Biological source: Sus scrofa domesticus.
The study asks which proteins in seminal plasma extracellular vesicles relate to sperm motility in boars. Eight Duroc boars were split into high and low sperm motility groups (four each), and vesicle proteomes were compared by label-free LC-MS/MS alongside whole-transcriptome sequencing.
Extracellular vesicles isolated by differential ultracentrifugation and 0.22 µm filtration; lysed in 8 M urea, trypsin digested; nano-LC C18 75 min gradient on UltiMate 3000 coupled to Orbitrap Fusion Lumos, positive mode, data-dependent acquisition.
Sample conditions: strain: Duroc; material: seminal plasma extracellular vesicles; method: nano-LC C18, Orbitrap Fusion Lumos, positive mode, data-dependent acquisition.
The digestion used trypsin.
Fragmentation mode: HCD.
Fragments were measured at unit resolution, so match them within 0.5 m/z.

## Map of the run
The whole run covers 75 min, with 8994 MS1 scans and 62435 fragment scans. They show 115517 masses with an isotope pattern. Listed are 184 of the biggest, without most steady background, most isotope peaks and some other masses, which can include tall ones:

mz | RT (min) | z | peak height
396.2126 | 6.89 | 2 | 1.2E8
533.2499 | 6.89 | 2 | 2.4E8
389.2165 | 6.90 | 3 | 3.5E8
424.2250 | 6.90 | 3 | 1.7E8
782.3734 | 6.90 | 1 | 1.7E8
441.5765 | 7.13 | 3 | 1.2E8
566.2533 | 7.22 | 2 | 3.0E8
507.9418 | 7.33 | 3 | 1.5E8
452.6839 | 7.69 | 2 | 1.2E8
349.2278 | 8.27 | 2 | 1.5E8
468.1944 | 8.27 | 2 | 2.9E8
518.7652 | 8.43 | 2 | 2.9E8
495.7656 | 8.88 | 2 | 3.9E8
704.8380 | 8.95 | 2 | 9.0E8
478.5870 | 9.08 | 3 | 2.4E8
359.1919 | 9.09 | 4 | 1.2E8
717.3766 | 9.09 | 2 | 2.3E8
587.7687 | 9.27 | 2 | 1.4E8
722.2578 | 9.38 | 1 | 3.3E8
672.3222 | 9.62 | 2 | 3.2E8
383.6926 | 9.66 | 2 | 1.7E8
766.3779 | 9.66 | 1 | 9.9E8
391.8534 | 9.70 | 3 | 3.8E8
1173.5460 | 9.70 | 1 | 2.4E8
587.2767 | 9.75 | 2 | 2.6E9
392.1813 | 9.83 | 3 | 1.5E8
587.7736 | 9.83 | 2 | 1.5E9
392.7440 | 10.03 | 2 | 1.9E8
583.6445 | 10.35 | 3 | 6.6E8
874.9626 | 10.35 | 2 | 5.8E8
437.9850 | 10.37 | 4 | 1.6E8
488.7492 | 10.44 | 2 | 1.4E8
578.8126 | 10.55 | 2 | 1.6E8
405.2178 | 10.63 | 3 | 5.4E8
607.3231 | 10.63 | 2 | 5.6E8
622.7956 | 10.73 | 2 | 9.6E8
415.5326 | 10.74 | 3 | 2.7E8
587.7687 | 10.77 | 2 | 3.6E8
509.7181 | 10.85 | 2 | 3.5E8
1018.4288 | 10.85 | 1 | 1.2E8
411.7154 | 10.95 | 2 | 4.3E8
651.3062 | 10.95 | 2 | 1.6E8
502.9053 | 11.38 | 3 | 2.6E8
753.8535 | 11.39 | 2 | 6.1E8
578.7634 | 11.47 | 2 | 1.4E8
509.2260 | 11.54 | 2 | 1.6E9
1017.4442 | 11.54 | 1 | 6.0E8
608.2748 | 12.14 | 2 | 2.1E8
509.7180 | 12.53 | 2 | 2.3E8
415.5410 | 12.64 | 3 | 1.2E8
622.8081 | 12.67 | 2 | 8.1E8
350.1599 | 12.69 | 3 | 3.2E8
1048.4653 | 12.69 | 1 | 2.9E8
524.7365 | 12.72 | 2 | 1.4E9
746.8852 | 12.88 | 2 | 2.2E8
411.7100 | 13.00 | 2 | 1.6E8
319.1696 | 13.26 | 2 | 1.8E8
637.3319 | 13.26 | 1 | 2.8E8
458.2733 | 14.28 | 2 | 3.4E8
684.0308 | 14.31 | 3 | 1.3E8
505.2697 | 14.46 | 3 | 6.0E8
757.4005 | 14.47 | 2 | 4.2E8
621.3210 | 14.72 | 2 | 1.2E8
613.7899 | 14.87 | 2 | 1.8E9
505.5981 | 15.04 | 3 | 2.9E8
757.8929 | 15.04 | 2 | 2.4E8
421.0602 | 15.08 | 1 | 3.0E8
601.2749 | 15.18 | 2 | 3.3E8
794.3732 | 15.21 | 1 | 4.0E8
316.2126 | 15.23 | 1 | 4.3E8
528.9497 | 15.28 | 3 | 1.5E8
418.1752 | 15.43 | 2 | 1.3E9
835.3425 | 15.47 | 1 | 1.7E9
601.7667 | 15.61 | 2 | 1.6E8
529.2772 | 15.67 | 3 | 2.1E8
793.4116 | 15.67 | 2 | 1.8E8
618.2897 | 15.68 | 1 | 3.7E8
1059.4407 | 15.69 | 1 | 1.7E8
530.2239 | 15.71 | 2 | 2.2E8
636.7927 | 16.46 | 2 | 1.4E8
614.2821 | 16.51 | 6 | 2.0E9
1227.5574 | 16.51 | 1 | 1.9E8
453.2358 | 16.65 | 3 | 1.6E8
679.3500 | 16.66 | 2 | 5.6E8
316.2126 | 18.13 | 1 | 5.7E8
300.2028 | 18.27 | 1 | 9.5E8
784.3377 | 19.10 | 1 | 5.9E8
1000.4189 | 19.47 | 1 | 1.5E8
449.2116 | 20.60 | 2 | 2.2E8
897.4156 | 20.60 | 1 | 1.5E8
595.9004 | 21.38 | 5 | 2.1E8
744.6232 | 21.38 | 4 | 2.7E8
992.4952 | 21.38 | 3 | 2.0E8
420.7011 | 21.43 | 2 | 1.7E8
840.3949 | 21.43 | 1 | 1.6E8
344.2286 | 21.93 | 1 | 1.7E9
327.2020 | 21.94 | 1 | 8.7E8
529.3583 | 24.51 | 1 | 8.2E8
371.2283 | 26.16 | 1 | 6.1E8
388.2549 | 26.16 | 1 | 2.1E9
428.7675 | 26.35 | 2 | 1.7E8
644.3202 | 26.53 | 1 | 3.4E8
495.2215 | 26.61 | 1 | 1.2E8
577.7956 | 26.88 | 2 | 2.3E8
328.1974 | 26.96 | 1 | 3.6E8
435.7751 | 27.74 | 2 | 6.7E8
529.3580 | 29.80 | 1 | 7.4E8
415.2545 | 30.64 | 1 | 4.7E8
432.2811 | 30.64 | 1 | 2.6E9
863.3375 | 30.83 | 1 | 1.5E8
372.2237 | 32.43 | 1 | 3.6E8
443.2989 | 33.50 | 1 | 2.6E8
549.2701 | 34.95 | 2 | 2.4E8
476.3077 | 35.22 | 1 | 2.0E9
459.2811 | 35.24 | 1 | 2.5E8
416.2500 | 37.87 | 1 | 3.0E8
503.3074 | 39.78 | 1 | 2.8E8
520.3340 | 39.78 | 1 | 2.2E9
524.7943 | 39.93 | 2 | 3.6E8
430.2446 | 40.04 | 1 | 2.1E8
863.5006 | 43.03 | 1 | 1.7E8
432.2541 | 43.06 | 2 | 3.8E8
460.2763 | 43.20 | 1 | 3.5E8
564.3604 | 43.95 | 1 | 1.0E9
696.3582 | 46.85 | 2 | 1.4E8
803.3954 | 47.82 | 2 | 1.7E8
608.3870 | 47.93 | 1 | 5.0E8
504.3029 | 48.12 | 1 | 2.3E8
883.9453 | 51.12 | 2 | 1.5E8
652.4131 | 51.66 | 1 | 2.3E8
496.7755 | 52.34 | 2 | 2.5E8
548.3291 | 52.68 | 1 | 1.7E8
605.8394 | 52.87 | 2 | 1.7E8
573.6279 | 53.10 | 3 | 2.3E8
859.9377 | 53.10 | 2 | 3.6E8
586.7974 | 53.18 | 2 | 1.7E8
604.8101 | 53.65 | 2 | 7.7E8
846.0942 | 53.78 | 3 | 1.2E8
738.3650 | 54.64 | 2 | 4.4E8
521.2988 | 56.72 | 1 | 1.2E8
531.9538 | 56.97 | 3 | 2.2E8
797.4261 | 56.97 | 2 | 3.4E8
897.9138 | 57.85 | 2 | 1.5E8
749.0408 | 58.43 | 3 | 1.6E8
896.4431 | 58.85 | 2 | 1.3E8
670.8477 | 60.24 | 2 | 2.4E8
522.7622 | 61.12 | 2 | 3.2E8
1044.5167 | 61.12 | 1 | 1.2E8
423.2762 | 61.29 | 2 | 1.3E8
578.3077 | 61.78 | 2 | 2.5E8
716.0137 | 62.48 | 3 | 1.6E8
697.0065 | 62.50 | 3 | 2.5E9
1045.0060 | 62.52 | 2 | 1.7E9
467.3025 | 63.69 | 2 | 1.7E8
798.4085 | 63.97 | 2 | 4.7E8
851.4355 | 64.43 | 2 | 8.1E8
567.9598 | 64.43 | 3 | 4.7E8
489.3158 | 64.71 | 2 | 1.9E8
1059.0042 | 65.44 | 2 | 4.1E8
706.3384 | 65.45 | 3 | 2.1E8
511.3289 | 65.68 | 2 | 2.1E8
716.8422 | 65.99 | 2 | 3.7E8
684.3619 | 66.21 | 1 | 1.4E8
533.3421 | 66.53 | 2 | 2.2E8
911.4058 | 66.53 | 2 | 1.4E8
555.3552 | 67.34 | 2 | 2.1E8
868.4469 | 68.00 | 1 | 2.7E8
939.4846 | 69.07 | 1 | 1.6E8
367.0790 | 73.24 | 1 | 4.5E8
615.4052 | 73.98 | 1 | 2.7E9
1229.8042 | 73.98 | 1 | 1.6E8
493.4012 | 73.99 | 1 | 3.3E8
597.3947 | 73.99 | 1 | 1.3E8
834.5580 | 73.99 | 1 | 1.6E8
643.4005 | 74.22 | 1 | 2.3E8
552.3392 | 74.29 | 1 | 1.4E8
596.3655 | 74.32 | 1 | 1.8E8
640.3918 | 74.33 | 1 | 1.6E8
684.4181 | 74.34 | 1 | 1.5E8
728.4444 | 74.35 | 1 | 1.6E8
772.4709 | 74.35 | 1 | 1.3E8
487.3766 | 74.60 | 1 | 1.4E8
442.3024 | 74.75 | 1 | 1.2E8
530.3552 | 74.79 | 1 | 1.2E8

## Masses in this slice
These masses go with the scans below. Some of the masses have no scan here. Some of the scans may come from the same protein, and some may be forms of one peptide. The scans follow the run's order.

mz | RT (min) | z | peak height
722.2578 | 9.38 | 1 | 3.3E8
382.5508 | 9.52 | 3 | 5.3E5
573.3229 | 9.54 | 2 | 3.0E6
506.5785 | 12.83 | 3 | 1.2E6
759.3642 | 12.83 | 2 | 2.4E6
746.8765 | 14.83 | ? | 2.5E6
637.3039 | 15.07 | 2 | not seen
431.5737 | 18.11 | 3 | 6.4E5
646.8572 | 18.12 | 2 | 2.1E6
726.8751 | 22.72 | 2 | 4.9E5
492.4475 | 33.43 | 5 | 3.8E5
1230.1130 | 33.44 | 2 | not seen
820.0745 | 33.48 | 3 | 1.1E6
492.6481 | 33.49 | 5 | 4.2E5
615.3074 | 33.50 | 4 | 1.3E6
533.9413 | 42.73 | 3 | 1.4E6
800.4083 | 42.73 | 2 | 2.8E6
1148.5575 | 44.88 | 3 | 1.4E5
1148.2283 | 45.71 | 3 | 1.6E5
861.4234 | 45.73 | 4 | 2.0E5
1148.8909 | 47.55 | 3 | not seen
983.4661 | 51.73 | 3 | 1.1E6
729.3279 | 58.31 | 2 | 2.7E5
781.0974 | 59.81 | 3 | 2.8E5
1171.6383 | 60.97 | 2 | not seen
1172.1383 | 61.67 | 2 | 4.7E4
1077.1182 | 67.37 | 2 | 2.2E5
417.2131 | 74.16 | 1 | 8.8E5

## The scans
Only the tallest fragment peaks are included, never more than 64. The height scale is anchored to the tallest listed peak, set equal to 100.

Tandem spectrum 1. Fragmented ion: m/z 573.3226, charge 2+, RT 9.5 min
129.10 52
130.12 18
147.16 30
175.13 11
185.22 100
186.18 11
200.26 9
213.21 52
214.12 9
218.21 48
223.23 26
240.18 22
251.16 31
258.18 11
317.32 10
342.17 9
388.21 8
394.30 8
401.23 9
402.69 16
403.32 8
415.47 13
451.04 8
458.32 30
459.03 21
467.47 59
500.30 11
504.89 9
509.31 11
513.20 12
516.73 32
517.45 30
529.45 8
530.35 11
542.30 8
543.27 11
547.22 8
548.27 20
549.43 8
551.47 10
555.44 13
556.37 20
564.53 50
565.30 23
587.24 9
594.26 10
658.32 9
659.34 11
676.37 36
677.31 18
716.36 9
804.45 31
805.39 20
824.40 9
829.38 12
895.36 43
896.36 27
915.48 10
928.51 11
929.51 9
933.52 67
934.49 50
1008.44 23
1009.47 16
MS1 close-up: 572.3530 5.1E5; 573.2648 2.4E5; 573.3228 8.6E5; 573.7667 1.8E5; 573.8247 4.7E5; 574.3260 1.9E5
Fragment annotation: y1 +K 147.16; y2 +A 218.21; y3 +V 317.32; y4 +A 388.21; y5 +C[+57.0215] 548.27; y6 +Q 676.37; y7 +K 804.45; y8 +E 933.52; y8++ 467.47; y9++ +V 516.73; b2 +LV 213.21; b3 +E 342.17; b7 829.38; b8 +V 928.51; y1-H2O 129.10; y2-H2O 200.26; y6-NH3 659.34; y8-H2O 915.48; a2 185.22; prec-H2O++ 564.53; y5 isotope 549.43; y6 isotope 677.31; y7 isotope 805.39; y8 isotope 934.49
Peptide: LVEKQC[+57.0215]AVAK
Confidence in the match: 99%
Other contenders: none
From: BAR/IMD domain-containing adapter protein 2 (A0A480HME1)

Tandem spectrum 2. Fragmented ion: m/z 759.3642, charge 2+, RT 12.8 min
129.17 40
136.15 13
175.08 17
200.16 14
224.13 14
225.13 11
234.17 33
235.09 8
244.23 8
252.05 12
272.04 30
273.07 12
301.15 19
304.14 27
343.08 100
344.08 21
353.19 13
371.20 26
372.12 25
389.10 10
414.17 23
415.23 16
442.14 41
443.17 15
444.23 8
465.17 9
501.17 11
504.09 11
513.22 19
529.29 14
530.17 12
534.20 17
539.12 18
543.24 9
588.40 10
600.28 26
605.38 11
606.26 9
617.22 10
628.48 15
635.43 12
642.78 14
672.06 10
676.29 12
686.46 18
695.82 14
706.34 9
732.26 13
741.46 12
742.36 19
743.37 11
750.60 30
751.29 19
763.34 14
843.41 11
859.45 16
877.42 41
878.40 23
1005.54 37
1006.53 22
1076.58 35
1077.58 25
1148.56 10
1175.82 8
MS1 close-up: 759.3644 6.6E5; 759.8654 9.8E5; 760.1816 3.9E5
Fragment annotation: y2 +SK 234.17; y3 +H 371.20; y4 +Y 534.20; y5 +A 605.38; y6 +A 676.29; y7 +S 763.34; y8 +N 877.42; y9 +K 1005.54; y10 +A 1076.58; b2 +[-17.0265]-QC[+57.0215] 272.04; b3 +A 343.08; b4 +V 442.14; b5 +A 513.22; b13++ 686.46; y1-H2O 129.17; y3-H2O 353.19; y8-H2O 859.45; a4 414.17; prec-H2O++ 750.60; Imm-Y 136.15; b4 isotope 443.17; y8 isotope 878.40; y9 isotope 1006.53; y10 isotope 1077.58
Peptide: [-17.0265]-QC[+57.0215]AVAKNSAAYHSK
Confidence in the match: 99%
Other contenders: none
From: BAR/IMD domain-containing adapter protein 2 (A0A480HME1)

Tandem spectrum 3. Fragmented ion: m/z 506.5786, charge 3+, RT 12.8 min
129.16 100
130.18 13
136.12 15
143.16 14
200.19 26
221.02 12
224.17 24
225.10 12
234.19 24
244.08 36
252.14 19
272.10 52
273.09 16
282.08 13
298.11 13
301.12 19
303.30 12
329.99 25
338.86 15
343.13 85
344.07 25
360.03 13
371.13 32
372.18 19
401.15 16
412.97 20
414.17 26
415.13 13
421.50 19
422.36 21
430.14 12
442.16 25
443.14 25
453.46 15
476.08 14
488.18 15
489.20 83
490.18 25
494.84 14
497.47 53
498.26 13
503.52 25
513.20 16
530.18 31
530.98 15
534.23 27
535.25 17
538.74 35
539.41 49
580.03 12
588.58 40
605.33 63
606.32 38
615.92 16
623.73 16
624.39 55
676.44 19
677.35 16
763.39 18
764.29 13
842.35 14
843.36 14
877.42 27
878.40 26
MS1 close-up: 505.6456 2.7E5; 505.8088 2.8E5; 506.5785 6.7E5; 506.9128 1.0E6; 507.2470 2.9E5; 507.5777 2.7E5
The same neutral mass as scan 2, in a different charge state and at about the same time. Recurring here: that scan's b5, y2, y3, y4, y5, y6, y7 and y8.
Fragment annotation: y2 +SK 234.19; y3 +H 371.13; y4 +Y 534.23; y5 +A 605.33; y5++ 303.30; y6 +A 676.44; y6++ 338.86; y7 +S 763.39; y8 +N 877.42; y9++ +K 503.52; y10++ +A 538.74; y11++ +V 588.58; b2 +[-17.0265]-QC[+57.0215] 272.10; b3 +A 343.13; b4 +V 442.16; b5 +A 513.20; b8 +KNS 842.35; y1-H2O 129.16; a2 244.08; a4 414.17; Imm-Y 136.12
Peptide: [-17.0265]-QC[+57.0215]AVAKNSAAYHSK
Confidence in the match: 99%
Other contenders: none
From: BAR/IMD domain-containing adapter protein 2 (A0A480HME1)

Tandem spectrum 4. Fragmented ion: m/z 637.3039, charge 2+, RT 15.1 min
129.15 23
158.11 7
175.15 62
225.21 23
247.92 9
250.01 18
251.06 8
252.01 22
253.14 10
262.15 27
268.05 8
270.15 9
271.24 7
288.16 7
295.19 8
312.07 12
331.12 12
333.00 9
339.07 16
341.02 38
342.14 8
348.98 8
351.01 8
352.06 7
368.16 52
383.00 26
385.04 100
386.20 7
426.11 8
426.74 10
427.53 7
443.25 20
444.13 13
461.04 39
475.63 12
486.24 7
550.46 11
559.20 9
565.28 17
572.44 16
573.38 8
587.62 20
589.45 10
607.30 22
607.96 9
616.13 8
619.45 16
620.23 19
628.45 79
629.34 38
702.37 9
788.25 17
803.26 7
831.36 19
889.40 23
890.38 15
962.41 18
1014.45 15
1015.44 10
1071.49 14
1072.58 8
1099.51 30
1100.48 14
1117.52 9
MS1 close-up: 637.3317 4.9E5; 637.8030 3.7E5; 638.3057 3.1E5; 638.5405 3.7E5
Fragment annotation: y1 +R 175.15; y3 +MH 443.25; y6 +SEE 788.25; b4 486.24; b6 +SE 702.37; b7 +E 831.36; b8 +M 962.41; b9 +H 1099.51; b9++ 550.46; y1-NH3 158.11; y2-NH3 295.19; y3-NH3 426.11; y8-NH3 1014.45; b2-H2O 225.21; a9 1071.49; y2 or b3-H2O 312.07; prec-H2O++ 628.45; y8-NH3 isotope 1015.44; b9 isotope 1100.48
Peptide: [+42.0106]-SLSRSEEMHR
Confidence in the match: 99%
Other contenders: none
From: BAR/IMD domain-containing adapter protein 2 (A0A480HME1)

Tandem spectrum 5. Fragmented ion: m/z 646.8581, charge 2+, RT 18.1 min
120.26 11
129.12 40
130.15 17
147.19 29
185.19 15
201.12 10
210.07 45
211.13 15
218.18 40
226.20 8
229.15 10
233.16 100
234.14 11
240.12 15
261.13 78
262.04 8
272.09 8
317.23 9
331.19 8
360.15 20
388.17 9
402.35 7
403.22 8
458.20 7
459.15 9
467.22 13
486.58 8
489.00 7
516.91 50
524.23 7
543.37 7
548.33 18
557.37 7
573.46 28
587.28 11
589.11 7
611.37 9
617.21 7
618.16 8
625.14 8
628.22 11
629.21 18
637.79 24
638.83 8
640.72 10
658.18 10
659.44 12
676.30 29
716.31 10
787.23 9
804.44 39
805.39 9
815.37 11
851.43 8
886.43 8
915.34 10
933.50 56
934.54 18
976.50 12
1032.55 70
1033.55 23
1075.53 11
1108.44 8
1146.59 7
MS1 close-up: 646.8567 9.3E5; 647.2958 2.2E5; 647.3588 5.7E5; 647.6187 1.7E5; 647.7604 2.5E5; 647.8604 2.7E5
Compared with scan 1, the neutral mass is about 147.07 Da heavier. Shared peaks include scan 1's y3, y4, y5, y6, y7, y8, y8++ and y9++. Shifted by that mass: scan 1's b2 to 360.15 (b3 here), b7 to 976.50 (b8 here), b8 to 1075.53 (b9 here).
Fragment annotation: y1 +K 147.19; y2 +A 218.18; y3 +V 317.23; y4 +A 388.17; y5 +C[+57.0215] 548.33; y6 +Q 676.30; y7 +K 804.44; y7++ 403.22; y8 +E 933.50; y8++ 467.22; y9 +V 1032.55; y9++ 516.91; y10++ +L 573.46; b2 +FL 261.13; b3 +V 360.15; b8 976.50; b8++ 489.00; b9 +V 1075.53; b10 +A 1146.59; y1-H2O 129.12; y2-NH3 201.12; y8-H2O++ 458.20; a2 233.16; prec-H2O++ 637.79; y7 isotope 805.39; y8 isotope 934.54; y9 isotope 1033.55
Peptide: FLVEKQC[+57.0215]AVAK
Confidence in the match: 99%
Other contenders: none
From: BAR/IMD domain-containing adapter protein 2 (A0A480HME1)

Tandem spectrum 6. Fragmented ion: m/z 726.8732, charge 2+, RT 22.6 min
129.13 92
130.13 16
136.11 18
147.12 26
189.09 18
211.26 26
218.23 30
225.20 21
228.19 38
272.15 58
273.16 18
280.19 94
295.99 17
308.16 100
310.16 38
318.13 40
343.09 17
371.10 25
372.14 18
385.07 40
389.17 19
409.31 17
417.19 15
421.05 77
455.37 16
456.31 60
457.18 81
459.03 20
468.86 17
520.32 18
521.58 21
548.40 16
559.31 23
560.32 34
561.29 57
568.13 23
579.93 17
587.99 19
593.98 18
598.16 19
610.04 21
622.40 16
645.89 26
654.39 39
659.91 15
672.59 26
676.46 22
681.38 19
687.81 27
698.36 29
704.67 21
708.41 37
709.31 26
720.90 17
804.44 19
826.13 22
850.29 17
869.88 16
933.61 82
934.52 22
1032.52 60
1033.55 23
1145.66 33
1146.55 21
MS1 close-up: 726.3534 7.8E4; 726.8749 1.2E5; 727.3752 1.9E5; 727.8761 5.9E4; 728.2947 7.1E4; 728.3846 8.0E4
Compared with scan 5, this peptide measures about 160.03 Da heavier. Shared peaks include that scan's y1, y2, y5, y6, y7, y8 and y9. Shifted by that mass: that scan's b2 to 421.05 (b3 here), b3 to 520.32 (b4 here).
Fragment annotation: y1 +K 147.12; y2 +A 218.23; y5 +C[+57.0215]AV 548.40; y6 +Q 676.46; y7 +K 804.44; y8 +E 933.61; y9 +V 1032.52; y10 +L 1145.66; b2 +C[+57.0215]F 308.16; b3 +L 421.05; b4 +V 520.32; y1-H2O 129.13; a2 280.19; y8 isotope 934.52; y9 isotope 1033.55; y10 isotope 1146.55
Peptide: C[+57.0215]FLVEKQC[+57.0215]AVAK
Confidence in the match: 99%
Other contenders: none
From: BAR/IMD domain-containing adapter protein 2 (A0A480HME1)

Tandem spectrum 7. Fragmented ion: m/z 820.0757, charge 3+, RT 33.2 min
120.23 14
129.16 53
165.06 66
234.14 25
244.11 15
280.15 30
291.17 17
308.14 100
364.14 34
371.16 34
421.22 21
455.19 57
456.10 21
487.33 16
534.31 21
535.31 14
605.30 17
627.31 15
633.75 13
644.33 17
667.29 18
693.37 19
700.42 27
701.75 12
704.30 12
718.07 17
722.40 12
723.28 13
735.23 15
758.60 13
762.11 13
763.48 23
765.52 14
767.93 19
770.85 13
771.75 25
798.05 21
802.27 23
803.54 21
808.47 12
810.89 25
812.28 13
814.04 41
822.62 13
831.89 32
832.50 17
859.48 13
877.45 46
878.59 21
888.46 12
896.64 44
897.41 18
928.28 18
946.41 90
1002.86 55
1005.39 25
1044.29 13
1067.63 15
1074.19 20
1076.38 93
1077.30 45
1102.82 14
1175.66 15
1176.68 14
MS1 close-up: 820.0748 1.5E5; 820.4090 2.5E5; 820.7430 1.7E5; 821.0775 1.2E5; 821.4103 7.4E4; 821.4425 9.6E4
Relative to scan 3, this peptide measures about 940.49 Da heavier. Recurring here: scan 3's y2, y3, y4, y5, y7 and y8.
Fragment annotation: y2 +SK 234.14; y3 +H 371.16; y4 +Y 534.31; y5 +A 605.30; y7 +SA 763.48; y8 +N 877.45; y9 +K 1005.39; y11 +VA 1175.66; y14++ +QC[+57.0215]A 767.93; y15++ +K 831.89; y16++ +E 896.64; y17++ +V 946.41; y18++ +L 1002.86; y19++ +F 1076.38; b2 +FC[+57.0215] 308.14; b3 +F 455.19; b5 +LV 667.29; y1-H2O 129.16; a2 280.15; prec-H2O+++ 814.04; b3 isotope 456.10; y8 isotope 878.59; y11 isotope 1176.68
Peptide: FC[+57.0215]FLVEKQC[+57.0215]AVAKNSAAYHSK
Confidence in the match: 99%
Other contenders: none
From: BAR/IMD domain-containing adapter protein 2 (A0A480HME1)

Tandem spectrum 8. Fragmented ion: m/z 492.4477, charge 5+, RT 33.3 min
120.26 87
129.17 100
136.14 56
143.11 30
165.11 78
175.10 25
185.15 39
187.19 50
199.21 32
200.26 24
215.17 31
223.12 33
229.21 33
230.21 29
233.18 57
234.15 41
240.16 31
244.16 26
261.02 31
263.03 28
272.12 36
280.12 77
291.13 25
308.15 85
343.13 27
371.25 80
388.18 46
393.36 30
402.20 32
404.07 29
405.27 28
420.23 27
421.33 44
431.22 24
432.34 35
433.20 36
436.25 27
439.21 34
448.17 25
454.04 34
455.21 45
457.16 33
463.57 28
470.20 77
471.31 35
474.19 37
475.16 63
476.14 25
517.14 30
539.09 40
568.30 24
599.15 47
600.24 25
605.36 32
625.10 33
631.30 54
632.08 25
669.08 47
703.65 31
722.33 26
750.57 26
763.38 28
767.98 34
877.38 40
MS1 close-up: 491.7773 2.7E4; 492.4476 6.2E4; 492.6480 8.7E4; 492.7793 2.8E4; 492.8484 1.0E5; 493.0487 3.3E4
Same neutral mass as scan 7, in a different charge state and at about the same time. Recurring here: that scan's b2, b3, y2, y3, y5, y7, y8 and y14++.
Fragment annotation: y2 +SK 234.15; y3 +H 371.25; y5 +AY 605.36; y7 +SA 763.38; y8 +N 877.38; y10++ +AK 539.09; y14++ 767.98; b2 +FC[+57.0215] 308.15; b3 +F 455.21; b4 +L 568.30; y1-H2O 129.17; a2 280.12; Imm-F 120.26; Imm-Y 136.14
Peptide: FC[+57.0215]FLVEKQC[+57.0215]AVAKNSAAYHSK
Confidence in the match: 99%
Other contenders: none
From: BAR/IMD domain-containing adapter protein 2 (A0A480HME1)

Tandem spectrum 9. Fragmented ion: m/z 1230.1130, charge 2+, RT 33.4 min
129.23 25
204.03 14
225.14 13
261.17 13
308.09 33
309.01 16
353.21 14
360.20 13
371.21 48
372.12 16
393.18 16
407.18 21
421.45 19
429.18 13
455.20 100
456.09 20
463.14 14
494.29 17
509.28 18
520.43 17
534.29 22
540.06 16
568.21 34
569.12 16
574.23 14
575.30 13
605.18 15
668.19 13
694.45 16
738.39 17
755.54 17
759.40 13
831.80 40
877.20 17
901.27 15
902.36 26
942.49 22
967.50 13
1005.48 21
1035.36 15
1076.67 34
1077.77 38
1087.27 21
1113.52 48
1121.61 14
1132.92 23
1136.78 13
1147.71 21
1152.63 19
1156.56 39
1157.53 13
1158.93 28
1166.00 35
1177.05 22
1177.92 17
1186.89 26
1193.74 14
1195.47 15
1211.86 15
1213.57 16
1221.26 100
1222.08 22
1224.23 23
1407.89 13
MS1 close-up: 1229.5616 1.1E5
Fragment annotation: y3 +HSK 371.21; y4 +Y 534.29; y5 +A 605.18; y9 1005.48; y10 +A 1076.67; y15++ 831.80; b2 +FC[+57.0215] 308.09; b3 +F 455.20; b4 +L 568.21; b19++ 1113.52; y3-H2O 353.21; b9-NH3 1195.47; y20++ or b20++ 1156.56; y3 isotope 372.12; b3 isotope 456.09; b4 isotope 569.12
Peptide: FC[+57.0215]FLVEKQC[+57.0215]AVAKNSAAYHSK via the M+1 peak
Confidence in the match: 95%
Other contenders: none
From: BAR/IMD domain-containing adapter protein 2 (A0A480HME1)

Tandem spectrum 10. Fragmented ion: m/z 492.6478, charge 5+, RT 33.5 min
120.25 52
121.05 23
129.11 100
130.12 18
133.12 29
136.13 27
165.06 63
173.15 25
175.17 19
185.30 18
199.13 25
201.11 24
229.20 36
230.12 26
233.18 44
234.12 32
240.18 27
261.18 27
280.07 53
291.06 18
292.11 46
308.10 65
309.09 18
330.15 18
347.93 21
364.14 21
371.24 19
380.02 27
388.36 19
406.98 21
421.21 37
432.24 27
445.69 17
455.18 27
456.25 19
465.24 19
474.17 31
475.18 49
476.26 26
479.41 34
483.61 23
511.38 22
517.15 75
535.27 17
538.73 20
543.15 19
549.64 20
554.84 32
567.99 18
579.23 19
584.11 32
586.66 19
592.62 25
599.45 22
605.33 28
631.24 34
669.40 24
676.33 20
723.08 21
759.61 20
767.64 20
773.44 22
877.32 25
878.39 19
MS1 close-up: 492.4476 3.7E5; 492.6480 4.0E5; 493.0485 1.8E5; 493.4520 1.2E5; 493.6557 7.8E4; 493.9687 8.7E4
Fragment annotation: y3 +HSK 371.24; y5 +AY 605.33; y6 +A 676.33; y8 +NS 877.32; y10++ +AK 538.73; y17+++ 631.24; b2 +FC[+57.0215] 308.10; b3 +F 455.18; y1-H2O 129.11; a2 280.07; Imm-F 120.25; Imm-Y 136.13
Peptide: FC[+57.0215]FLVEKQC[+57.0215]AVAKNSAAYHSK via the M+1 peak
Confidence in the match: 99%
Other contenders: none
From: BAR/IMD domain-containing adapter protein 2 (A0A480HME1)

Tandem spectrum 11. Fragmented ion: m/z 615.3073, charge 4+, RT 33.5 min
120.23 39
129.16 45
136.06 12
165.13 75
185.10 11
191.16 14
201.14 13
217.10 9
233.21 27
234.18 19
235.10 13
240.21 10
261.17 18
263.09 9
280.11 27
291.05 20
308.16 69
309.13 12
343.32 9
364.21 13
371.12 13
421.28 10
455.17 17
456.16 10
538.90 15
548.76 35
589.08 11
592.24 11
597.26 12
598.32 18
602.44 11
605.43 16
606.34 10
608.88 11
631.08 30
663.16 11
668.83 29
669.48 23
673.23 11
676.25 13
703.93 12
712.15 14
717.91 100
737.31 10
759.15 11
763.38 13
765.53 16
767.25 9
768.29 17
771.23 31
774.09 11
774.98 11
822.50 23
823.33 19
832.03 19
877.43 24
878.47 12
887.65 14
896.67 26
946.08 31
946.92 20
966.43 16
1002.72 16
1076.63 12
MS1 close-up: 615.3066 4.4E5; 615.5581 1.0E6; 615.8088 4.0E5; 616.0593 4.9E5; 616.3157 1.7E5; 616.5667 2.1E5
The same neutral mass as scan 8, at another charge and at about the same time. The peaks in common include scan 8's b2, b3, y3, y5, y7, y8 and y10++.
Fragment annotation: y3 +HSK 371.12; y5 +AY 605.43; y6 +A 676.25; y7 +S 763.38; y8 +N 877.43; y10 +AK 1076.63; y10++ 538.90; y13++ +C[+57.0215]AV 703.93; y15++ +KQ 832.03; y16++ +E 896.67; y17++ +V 946.08; y18++ +L 1002.72; y19+++ +F 717.91; y20+++ +C[+57.0215] 771.23; b2 +FC[+57.0215] 308.16; b3 +F 455.17; y1-H2O 129.16; y2-NH3 217.10; a2 280.11; y14++ or a6 768.29; Imm-F 120.23; Imm-Y 136.06; y8 isotope 878.47
Peptide: FC[+57.0215]FLVEKQC[+57.0215]AVAKNSAAYHSK
Confidence in the match: 99%
Other contenders: none
From: BAR/IMD domain-containing adapter protein 2 (A0A480HME1)

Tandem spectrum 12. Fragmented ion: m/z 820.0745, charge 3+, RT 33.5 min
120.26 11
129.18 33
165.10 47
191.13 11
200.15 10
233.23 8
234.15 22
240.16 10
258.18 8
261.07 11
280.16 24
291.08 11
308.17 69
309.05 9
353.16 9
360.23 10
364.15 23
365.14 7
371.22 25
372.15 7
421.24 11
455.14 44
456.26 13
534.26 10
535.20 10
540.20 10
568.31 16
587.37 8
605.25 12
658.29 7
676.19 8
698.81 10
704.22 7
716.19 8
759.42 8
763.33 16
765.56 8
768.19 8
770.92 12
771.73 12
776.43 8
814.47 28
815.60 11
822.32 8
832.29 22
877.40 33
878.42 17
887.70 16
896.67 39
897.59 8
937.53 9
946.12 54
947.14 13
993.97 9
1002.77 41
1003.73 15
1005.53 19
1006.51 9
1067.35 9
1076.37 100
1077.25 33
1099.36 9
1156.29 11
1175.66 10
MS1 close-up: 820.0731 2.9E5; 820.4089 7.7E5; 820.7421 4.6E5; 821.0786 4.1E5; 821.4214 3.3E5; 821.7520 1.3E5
The same neutral mass as scan 8, in a different charge state and at about the same time. Shared peaks include that scan's b3, b4, y2, y3, y5, y7, y8 and y14++.
Fragment annotation: y2 +SK 234.15; y3 +H 371.22; y4 +Y 534.26; y5 +A 605.25; y7 +SA 763.33; y8 +N 877.40; y9 +K 1005.53; y11 +VA 1175.66; y13++ +C[+57.0215]A 704.22; y14++ +Q 768.19; y15++ +K 832.29; y16++ +E 896.67; y17++ +V 946.12; y18++ +L 1002.77; y19++ +F 1076.37; y20++ +C[+57.0215] 1156.29; b2 +FC[+57.0215] 308.17; b3 +F 455.14; b4 +L 568.31; y1-H2O 129.18; y3-H2O 353.16; y5-H2O 587.37; y6-H2O 658.29; a2 280.16; prec-H2O+++ 814.47; y3 isotope 372.15; b3 isotope 456.26; y8 isotope 878.42; y9 isotope 1006.51
Peptide: FC[+57.0215]FLVEKQC[+57.0215]AVAKNSAAYHSK
Confidence in the match: 99%
Other contenders: none
From: BAR/IMD domain-containing adapter protein 2 (A0A480HME1)

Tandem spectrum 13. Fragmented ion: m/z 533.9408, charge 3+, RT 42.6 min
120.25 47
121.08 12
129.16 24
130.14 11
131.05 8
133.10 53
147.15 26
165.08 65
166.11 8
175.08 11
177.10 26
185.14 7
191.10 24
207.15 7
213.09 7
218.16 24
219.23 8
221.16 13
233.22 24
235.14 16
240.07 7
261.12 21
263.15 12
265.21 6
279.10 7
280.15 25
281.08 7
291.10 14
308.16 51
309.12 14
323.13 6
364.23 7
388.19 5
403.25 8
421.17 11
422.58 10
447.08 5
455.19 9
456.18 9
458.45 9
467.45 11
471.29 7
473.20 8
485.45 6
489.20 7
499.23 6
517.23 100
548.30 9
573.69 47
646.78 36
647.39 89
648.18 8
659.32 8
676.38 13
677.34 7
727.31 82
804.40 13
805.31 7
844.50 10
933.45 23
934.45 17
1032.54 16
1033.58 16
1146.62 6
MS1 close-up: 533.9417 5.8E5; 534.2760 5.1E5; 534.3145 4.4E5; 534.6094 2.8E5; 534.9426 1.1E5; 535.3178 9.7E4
Against scan 6, this peptide measures about 147.07 Da heavier. Recurring here: scan 6's y1, y2, y5, y6, y7, y8 and y9. Shifted by that mass: that scan's b2 to 455.19 (b3 here).
Fragment annotation: y1 +K 147.15; y2 +A 218.16; y4 +AV 388.19; y5 +C[+57.0215] 548.30; y6 +Q 676.38; y7 +K 804.40; y8 +E 933.45; y8++ 467.45; y9 +V 1032.54; y9++ 517.23; y10++ +L 573.69; y11++ +F 646.78; b2 +FC[+57.0215] 308.16; b3 +F 455.19; y1-H2O 129.16; y6-NH3 659.32; y8-H2O++ 458.45; a2 280.15; b12++ or y12++ 727.31; Imm-F 120.25; y6 isotope 677.34; y7 isotope 805.31; y8 isotope 934.45
Peptide: FC[+57.0215]FLVEKQC[+57.0215]AVAK
Confidence in the match: 99%
Other contenders: none
From: BAR/IMD domain-containing adapter protein 2 (A0A480HME1)

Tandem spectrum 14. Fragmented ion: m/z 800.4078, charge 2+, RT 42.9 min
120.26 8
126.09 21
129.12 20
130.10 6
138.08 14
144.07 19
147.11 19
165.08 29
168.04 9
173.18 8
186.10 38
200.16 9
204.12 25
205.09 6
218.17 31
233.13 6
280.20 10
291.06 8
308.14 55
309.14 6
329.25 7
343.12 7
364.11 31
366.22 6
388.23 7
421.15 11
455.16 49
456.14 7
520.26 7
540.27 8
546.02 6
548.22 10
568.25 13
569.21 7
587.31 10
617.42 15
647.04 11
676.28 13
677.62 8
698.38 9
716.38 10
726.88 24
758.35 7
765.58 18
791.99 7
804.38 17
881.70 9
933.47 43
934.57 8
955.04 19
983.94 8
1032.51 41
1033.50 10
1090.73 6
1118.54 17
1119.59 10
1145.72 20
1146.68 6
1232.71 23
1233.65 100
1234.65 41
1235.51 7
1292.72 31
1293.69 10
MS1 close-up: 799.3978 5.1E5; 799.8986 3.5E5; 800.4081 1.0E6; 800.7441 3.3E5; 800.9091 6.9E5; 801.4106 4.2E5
Same neutral mass as scan 13, at another charge and at about the same time. The peaks in common include that scan's y2, y4, y5, y6, y7, y8, y9 and y11++.
Fragment annotation: y1 +K 147.11; y2 +A 218.17; y4 +AV 388.23; y5 +C[+57.0215] 548.22; y6 +Q 676.28; y7 +K 804.38; y8 +E 933.47; y9 +V 1032.51; y10 +L 1145.72; y11 +F 1292.72; y11++ 647.04; y12++ +C[+57.0215] 726.88; b2 +FC[+57.0215] 308.14; b3 +F 455.16; b4 +L 568.25; y1-H2O 129.12; y2-H2O 200.16; b2-NH3 291.06; a2 280.20; a4 540.27; b3 isotope 456.14; b4 isotope 569.21; y8 isotope 934.57; y9 isotope 1033.50; y10 isotope 1146.68; y11 isotope 1293.69
Peptide: FC[+57.0215]FLVEKQC[+57.0215]AVAK
Confidence in the match: 99%
Other contenders: none
From: BAR/IMD domain-containing adapter protein 2 (A0A480HME1)

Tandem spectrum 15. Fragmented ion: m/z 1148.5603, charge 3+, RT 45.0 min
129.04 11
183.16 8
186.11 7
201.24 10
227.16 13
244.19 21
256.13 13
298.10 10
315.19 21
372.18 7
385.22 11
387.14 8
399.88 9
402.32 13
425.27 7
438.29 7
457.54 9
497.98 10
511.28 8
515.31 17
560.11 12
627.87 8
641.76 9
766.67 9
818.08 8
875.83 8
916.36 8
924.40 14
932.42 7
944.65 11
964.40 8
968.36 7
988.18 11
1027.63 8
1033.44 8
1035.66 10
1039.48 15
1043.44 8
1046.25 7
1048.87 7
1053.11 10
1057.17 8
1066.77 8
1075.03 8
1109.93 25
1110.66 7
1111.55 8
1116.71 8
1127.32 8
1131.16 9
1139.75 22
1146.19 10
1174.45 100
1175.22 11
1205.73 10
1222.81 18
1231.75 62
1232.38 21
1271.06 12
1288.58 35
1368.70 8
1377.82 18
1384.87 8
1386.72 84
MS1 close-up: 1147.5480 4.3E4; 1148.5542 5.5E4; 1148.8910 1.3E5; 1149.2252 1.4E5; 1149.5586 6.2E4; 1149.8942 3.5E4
Fragment annotation: y2 +PK 244.19; y3 +Q 372.18; y7++ 399.88; y12 1368.70; y13++ +Y 766.67; y16++ +SED 932.42; y19++ +GPD 1066.77; y20++ +S 1109.93; y22++ +GA 1174.45; y23++ +N[+0.9840] 1231.75; y24++ +L 1288.58; b2 +LS 201.24; b5 +AQD 515.31; y1-H2O 129.04; y2-NH3 227.16; y4-H2O 425.27; b2-H2O 183.16; b10-H2O 964.40
Peptide: LSAQDSAPVLN[+0.9840]GASGPDSEDYSPWAERKAAQPK
Confidence in the match: 50%
Other contenders: LSAQDSAPVLNGASGPDSEDYSPWAERKAAQPK via the M+1 peak [35%]
A deamidated peptide is hard to tell from a heavier isotope of the unmodified one.
From: BAR/IMD domain-containing adapter protein 2 (A0A480HME1)

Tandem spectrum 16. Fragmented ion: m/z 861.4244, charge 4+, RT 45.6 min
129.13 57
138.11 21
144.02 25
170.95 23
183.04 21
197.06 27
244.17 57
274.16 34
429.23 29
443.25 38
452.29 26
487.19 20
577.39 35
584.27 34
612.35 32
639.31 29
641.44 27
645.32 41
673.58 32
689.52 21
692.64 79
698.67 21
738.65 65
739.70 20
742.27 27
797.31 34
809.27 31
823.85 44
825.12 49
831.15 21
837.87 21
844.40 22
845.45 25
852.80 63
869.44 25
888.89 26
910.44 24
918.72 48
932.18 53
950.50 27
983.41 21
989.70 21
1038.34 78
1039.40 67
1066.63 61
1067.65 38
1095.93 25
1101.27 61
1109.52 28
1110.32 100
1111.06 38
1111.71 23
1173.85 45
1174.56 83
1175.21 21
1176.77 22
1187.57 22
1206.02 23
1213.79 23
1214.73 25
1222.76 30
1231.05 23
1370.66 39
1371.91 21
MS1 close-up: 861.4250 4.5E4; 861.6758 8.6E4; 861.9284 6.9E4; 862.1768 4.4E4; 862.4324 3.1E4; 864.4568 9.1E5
Fragment annotation: y2 +PK 244.17; y4 +AQ 443.25; y11++ 641.44; y16++ 932.18; y17++ +D 989.70; y18+++ +P 692.64; y19++ +G 1066.63; y20++ +S 1110.32; y22++ +GA 1173.85; y23++ +N 1231.05; b9 869.44; y1-H2O 129.13; y8-NH3 910.44; b2-H2O 183.04; b6-H2O 584.27; a5 487.19; y18++ or b21++ 1038.34
Peptide: LSAQDSAPVLNGASGPDSEDYSPWAERKAAQPK
Confidence in the match: 90%
Other contenders: none
From: BAR/IMD domain-containing adapter protein 2 (A0A480HME1)

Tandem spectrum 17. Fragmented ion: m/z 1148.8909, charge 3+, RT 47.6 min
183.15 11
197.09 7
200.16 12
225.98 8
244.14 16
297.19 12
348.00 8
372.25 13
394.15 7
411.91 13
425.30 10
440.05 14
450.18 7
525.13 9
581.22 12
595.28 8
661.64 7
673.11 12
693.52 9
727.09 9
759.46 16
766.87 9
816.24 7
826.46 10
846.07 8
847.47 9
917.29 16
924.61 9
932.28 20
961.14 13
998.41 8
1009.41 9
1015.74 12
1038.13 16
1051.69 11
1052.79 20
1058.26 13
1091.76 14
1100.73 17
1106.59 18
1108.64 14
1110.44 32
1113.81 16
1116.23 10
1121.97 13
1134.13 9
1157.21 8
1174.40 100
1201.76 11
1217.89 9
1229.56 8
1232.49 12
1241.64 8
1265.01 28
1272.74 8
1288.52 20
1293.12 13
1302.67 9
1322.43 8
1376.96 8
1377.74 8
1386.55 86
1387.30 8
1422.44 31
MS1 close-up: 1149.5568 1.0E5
Fragment annotation: y2 +PK 244.14; y3 +Q 372.25; y9 998.41; y16++ 932.28; y18++ +PD 1038.13; y20++ +SG 1110.44; y22++ +GA 1174.40; y24++ +LN[+0.9840] 1288.52; y26++ +PV 1386.55; y26+++ 924.61; y29+++ +DSA 1015.74; y2-H2O 225.98; y4-H2O 425.30; b2-H2O 183.15
Peptide: LSAQDSAPVLN[+0.9840]GASGPDSEDYSPWAERKAAQPK via the M+1 peak
Confidence in the match: 90%
Other contenders: none
From: BAR/IMD domain-containing adapter protein 2 (A0A480HME1)

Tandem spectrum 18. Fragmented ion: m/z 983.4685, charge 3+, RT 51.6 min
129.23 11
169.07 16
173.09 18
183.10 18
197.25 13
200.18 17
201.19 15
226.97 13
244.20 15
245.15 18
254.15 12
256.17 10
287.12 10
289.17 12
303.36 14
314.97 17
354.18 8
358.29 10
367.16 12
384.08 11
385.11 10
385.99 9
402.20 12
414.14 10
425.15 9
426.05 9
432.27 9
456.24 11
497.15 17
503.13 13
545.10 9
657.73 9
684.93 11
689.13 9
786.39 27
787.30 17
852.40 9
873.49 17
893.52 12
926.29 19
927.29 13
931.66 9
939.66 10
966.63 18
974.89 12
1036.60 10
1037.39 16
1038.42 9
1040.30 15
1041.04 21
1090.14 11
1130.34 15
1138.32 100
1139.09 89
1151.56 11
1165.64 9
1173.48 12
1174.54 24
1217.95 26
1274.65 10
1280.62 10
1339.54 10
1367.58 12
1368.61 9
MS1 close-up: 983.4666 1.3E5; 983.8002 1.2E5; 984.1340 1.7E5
Fragment annotation: y2 +RK 303.36; y3 +E 432.27; y6 +PWA 786.39; y7 +S 873.49; y8 +Y 1036.60; y9 +D 1151.56; y10 +E 1280.62; y11 +S 1367.58; y19++ 1040.30; y21++ +PV 1138.32; y22++ +A 1173.48; y24++ +DS 1274.65; b15++ 684.93; b23++ 1130.34; y1-H2O 129.23; b2-H2O 183.10; b3-H2O 254.15; b9-NH3 852.40; a2 173.09; a3 244.20; y6 isotope 787.30
Peptide: LSAQDSAPVLNGASGPDSEDYSPWAERK via the M+1 peak
Confidence in the match: 95%
Other contenders: LSAQDSAPVLN[+0.9840]GASGPDSEDYSPWAERK [5%]
A deamidated peptide is hard to tell from a heavier isotope of the unmodified one.
From: BAR/IMD domain-containing adapter protein 2 (A0A480HME1)

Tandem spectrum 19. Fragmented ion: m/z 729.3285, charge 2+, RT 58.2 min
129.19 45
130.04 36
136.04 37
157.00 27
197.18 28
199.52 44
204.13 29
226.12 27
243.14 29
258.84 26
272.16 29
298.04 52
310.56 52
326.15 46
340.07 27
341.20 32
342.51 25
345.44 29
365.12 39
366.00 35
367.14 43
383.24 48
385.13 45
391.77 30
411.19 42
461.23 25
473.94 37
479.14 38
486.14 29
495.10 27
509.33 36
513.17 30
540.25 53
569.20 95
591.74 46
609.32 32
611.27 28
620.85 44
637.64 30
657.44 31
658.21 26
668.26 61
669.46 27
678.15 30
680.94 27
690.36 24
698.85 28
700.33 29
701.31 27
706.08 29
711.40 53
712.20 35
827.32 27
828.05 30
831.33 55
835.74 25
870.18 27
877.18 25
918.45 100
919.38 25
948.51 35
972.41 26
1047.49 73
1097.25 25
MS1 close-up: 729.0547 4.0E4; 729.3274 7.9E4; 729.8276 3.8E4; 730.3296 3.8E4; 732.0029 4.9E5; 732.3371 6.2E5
Fragment annotation: y3 +GYK 367.14; y5 +SD 569.20; y6 +V 668.26; y7 +Y 831.33; y8 +S 918.45; y9 +E 1047.49; b3 +[-17.0265]-QGE 298.04; b4 +L 411.19; b5 +E 540.25; Imm-Y 136.04; y6 isotope 669.46; y8 isotope 919.38
Peptide: [-17.0265]-QGELESYVSDGYK
Confidence in the match: 99%
Other contenders: none
From: BAR/IMD domain-containing adapter protein 2 (A0A480HME1)

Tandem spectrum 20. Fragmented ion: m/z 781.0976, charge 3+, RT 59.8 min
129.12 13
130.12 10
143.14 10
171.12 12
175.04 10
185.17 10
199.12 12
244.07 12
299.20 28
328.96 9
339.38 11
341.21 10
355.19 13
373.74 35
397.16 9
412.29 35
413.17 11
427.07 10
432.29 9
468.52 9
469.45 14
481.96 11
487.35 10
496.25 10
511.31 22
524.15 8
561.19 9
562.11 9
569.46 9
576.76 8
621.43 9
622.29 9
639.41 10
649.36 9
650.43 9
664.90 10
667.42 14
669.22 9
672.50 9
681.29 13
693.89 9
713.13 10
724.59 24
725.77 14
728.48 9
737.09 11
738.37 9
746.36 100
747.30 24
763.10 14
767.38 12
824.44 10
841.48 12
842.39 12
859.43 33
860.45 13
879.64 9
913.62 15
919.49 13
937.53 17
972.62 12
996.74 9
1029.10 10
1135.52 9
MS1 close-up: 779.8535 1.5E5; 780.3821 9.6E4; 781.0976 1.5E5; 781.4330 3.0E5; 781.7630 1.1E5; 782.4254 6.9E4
Fragment annotation: y7 649.36; y8 +P 746.36; y8++ 373.74; y9 +L 859.43; y10 +I 972.62; y16++ 738.37; y23++ 1135.52; b2 +AV 171.12; b3 +Q 299.20; b4 +L 412.29; b5 +V 511.31; b6 +Q 639.41; b7 +Q 767.38; b9 +VA 937.53; y1-H2O 129.12; y9-H2O 841.48; a2 143.14; b9-H2O or b19++ 919.49; b4 isotope 413.17; y8 isotope 747.30; y9 isotope 860.45
Peptide: AVQLVQQVASSNGSILPSGLSASK
Confidence in the match: 99%
Other contenders: none
From: BAR/IMD domain-containing adapter protein 2 (A0A480HME1)

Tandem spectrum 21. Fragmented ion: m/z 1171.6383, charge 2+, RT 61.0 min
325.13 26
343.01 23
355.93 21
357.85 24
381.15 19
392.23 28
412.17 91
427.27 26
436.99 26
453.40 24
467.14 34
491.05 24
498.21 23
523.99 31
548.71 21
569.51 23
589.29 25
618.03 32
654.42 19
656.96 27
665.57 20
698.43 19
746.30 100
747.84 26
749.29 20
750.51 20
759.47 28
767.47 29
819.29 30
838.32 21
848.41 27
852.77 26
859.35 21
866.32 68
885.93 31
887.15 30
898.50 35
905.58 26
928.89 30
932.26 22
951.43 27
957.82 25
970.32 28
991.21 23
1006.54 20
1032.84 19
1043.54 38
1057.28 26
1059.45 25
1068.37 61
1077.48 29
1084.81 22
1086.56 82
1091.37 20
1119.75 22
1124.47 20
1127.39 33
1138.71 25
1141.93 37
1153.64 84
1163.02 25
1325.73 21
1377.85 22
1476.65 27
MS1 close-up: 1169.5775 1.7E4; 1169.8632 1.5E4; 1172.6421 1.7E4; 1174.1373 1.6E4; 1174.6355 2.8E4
Fragment annotation: y4 392.23; y8 746.30; y9 +L 859.35; y11 +SI 1059.45; y16 1476.65; y22++ 1086.56; b4 412.17; b7 +VQQ 767.47; b8 +V 866.32; b7-H2O 749.29; b7-NH3 750.51; b8-H2O 848.41; b10-H2O 1006.54; a8 838.32
Peptide: AVQLVQQVASSN[+0.9840]GSILPSGLSASK
Confidence in the match: 35%
Other contenders: none
From: BAR/IMD domain-containing adapter protein 2 (A0A480HME1), if the peptide is right

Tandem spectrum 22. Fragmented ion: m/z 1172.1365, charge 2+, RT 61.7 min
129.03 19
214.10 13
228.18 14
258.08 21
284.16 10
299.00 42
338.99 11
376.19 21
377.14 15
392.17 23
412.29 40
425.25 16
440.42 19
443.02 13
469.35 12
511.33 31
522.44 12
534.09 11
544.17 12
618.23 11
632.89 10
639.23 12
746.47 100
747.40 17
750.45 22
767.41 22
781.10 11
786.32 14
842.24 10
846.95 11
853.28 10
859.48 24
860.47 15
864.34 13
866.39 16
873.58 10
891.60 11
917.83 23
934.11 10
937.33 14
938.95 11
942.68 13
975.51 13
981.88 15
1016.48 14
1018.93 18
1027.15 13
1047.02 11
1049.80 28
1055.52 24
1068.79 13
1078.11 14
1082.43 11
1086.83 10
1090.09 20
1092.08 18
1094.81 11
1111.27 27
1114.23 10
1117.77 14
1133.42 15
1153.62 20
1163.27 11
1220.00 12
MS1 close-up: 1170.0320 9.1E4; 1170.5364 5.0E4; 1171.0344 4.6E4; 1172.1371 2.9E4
Fragment annotation: y4 392.17; y8 746.47; y9 +L 859.48; y22++ 1086.83; b3 +AVQ 299.00; b4 +L 412.29; b5 +V 511.33; b6 +Q 639.23; b7 +Q 767.41; b8 +V 866.39; b9 +A 937.33; y1-H2O 129.03; b7-NH3 750.45; y8 isotope 747.40; y9 isotope 860.47
Peptide: AVQLVQQVASSN[+0.9840]GSILPSGLSASK via the M+1 peak
Confidence in the match: 90%
Other contenders: none
From: BAR/IMD domain-containing adapter protein 2 (A0A480HME1)

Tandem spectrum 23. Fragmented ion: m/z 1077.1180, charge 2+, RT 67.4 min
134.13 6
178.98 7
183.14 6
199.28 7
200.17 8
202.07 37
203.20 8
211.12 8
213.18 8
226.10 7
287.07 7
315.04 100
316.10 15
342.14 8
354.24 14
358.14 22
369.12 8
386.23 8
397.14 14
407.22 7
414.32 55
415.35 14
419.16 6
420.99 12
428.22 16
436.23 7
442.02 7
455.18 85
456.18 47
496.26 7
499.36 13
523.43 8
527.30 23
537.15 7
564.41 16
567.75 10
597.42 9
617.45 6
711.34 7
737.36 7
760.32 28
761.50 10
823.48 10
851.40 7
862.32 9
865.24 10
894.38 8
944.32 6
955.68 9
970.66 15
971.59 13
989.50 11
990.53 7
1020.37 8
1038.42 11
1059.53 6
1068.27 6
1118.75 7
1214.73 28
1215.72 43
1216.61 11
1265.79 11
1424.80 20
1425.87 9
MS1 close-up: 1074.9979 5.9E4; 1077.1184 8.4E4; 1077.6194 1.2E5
Fragment annotation: y3 +PEL 358.14; y4 +P 455.18; y9 989.50; y12 +PGA 1214.73; y14 +PI 1424.80; b2 +SN 202.07; b3 +L 315.04; b4 +V 414.32; b5 +I 527.30; b4-NH3 397.14; b6-NH3 597.42; b7-H2O 711.34; a3 287.07; a4 386.23; a5 499.36; prec-H2O++ 1068.27; b4 isotope 415.35; y9 isotope 990.53; y14 isotope 1425.87
Peptide: SNLVISDPIPGAKPLPVPPEL
Confidence in the match: 90%
Other contenders: none
From: BAR/IMD domain-containing adapter protein 2 (A0A480HME1)

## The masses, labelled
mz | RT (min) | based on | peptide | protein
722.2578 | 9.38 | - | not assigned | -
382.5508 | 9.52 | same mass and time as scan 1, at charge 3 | LVEKQC[+57.0215]AVAK | BAR/IMD domain-containing adapter protein 2 (A0A480HME1)
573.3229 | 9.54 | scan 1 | LVEKQC[+57.0215]AVAK | BAR/IMD domain-containing adapter protein 2 (A0A480HME1)
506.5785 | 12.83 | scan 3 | [-17.0265]-QC[+57.0215]AVAKNSAAYHSK | BAR/IMD domain-containing adapter protein 2 (A0A480HME1)
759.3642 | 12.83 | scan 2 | [-17.0265]-QC[+57.0215]AVAKNSAAYHSK | BAR/IMD domain-containing adapter protein 2 (A0A480HME1)
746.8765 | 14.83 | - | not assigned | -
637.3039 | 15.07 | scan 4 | [+42.0106]-SLSRSEEMHR | BAR/IMD domain-containing adapter protein 2 (A0A480HME1)
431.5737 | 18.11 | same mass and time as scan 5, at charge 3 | FLVEKQC[+57.0215]AVAK | BAR/IMD domain-containing adapter protein 2 (A0A480HME1)
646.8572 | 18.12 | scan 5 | FLVEKQC[+57.0215]AVAK | BAR/IMD domain-containing adapter protein 2 (A0A480HME1)
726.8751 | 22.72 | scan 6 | C[+57.0215]FLVEKQC[+57.0215]AVAK | BAR/IMD domain-containing adapter protein 2 (A0A480HME1)
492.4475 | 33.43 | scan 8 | FC[+57.0215]FLVEKQC[+57.0215]AVAKNSAAYHSK | BAR/IMD domain-containing adapter protein 2 (A0A480HME1)
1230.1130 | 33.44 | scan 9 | FC[+57.0215]FLVEKQC[+57.0215]AVAKNSAAYHSK via the M+1 peak | BAR/IMD domain-containing adapter protein 2 (A0A480HME1)
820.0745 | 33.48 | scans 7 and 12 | FC[+57.0215]FLVEKQC[+57.0215]AVAKNSAAYHSK | BAR/IMD domain-containing adapter protein 2 (A0A480HME1)
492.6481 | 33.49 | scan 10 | FC[+57.0215]FLVEKQC[+57.0215]AVAKNSAAYHSK via the M+1 peak | BAR/IMD domain-containing adapter protein 2 (A0A480HME1)
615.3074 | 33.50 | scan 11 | FC[+57.0215]FLVEKQC[+57.0215]AVAKNSAAYHSK | BAR/IMD domain-containing adapter protein 2 (A0A480HME1)
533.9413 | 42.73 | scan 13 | FC[+57.0215]FLVEKQC[+57.0215]AVAK | BAR/IMD domain-containing adapter protein 2 (A0A480HME1)
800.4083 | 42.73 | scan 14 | FC[+57.0215]FLVEKQC[+57.0215]AVAK | BAR/IMD domain-containing adapter protein 2 (A0A480HME1)
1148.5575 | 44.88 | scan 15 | LSAQDSAPVLN[+0.9840]GASGPDSEDYSPWAERKAAQPK (uncertain) | BAR/IMD domain-containing adapter protein 2 (A0A480HME1)
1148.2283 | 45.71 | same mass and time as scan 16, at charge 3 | LSAQDSAPVLNGASGPDSEDYSPWAERKAAQPK | BAR/IMD domain-containing adapter protein 2 (A0A480HME1)
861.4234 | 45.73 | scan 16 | LSAQDSAPVLNGASGPDSEDYSPWAERKAAQPK | BAR/IMD domain-containing adapter protein 2 (A0A480HME1)
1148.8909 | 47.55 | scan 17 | LSAQDSAPVLN[+0.9840]GASGPDSEDYSPWAERKAAQPK via the M+1 peak | BAR/IMD domain-containing adapter protein 2 (A0A480HME1)
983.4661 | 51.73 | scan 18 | LSAQDSAPVLNGASGPDSEDYSPWAERK via the M+1 peak | BAR/IMD domain-containing adapter protein 2 (A0A480HME1)
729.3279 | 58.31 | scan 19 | [-17.0265]-QGELESYVSDGYK | BAR/IMD domain-containing adapter protein 2 (A0A480HME1)
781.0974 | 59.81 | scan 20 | AVQLVQQVASSNGSILPSGLSASK | BAR/IMD domain-containing adapter protein 2 (A0A480HME1)
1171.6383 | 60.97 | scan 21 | AVQLVQQVASSN[+0.9840]GSILPSGLSASK (only a guess) | BAR/IMD domain-containing adapter protein 2 (A0A480HME1), if the peptide is right
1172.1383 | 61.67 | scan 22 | AVQLVQQVASSN[+0.9840]GSILPSGLSASK via the M+1 peak | BAR/IMD domain-containing adapter protein 2 (A0A480HME1)
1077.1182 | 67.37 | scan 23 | SNLVISDPIPGAKPLPVPPEL | BAR/IMD domain-containing adapter protein 2 (A0A480HME1)
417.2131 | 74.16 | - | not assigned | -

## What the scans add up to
- Scans 1, 2, 3, 4, 5, 6, 7, 8, 9, 10, 11, 12, 13, 14, 15, 16, 17, 18, 19, 20, 22 and 23: 12 peptides of BAR/IMD domain-containing adapter protein 2 (A0A480HME1). These scans cover residues 31-40, 201-213, 223-243, 269-313 and 320-352 of its 564 residues. Scan 21 may belong here too.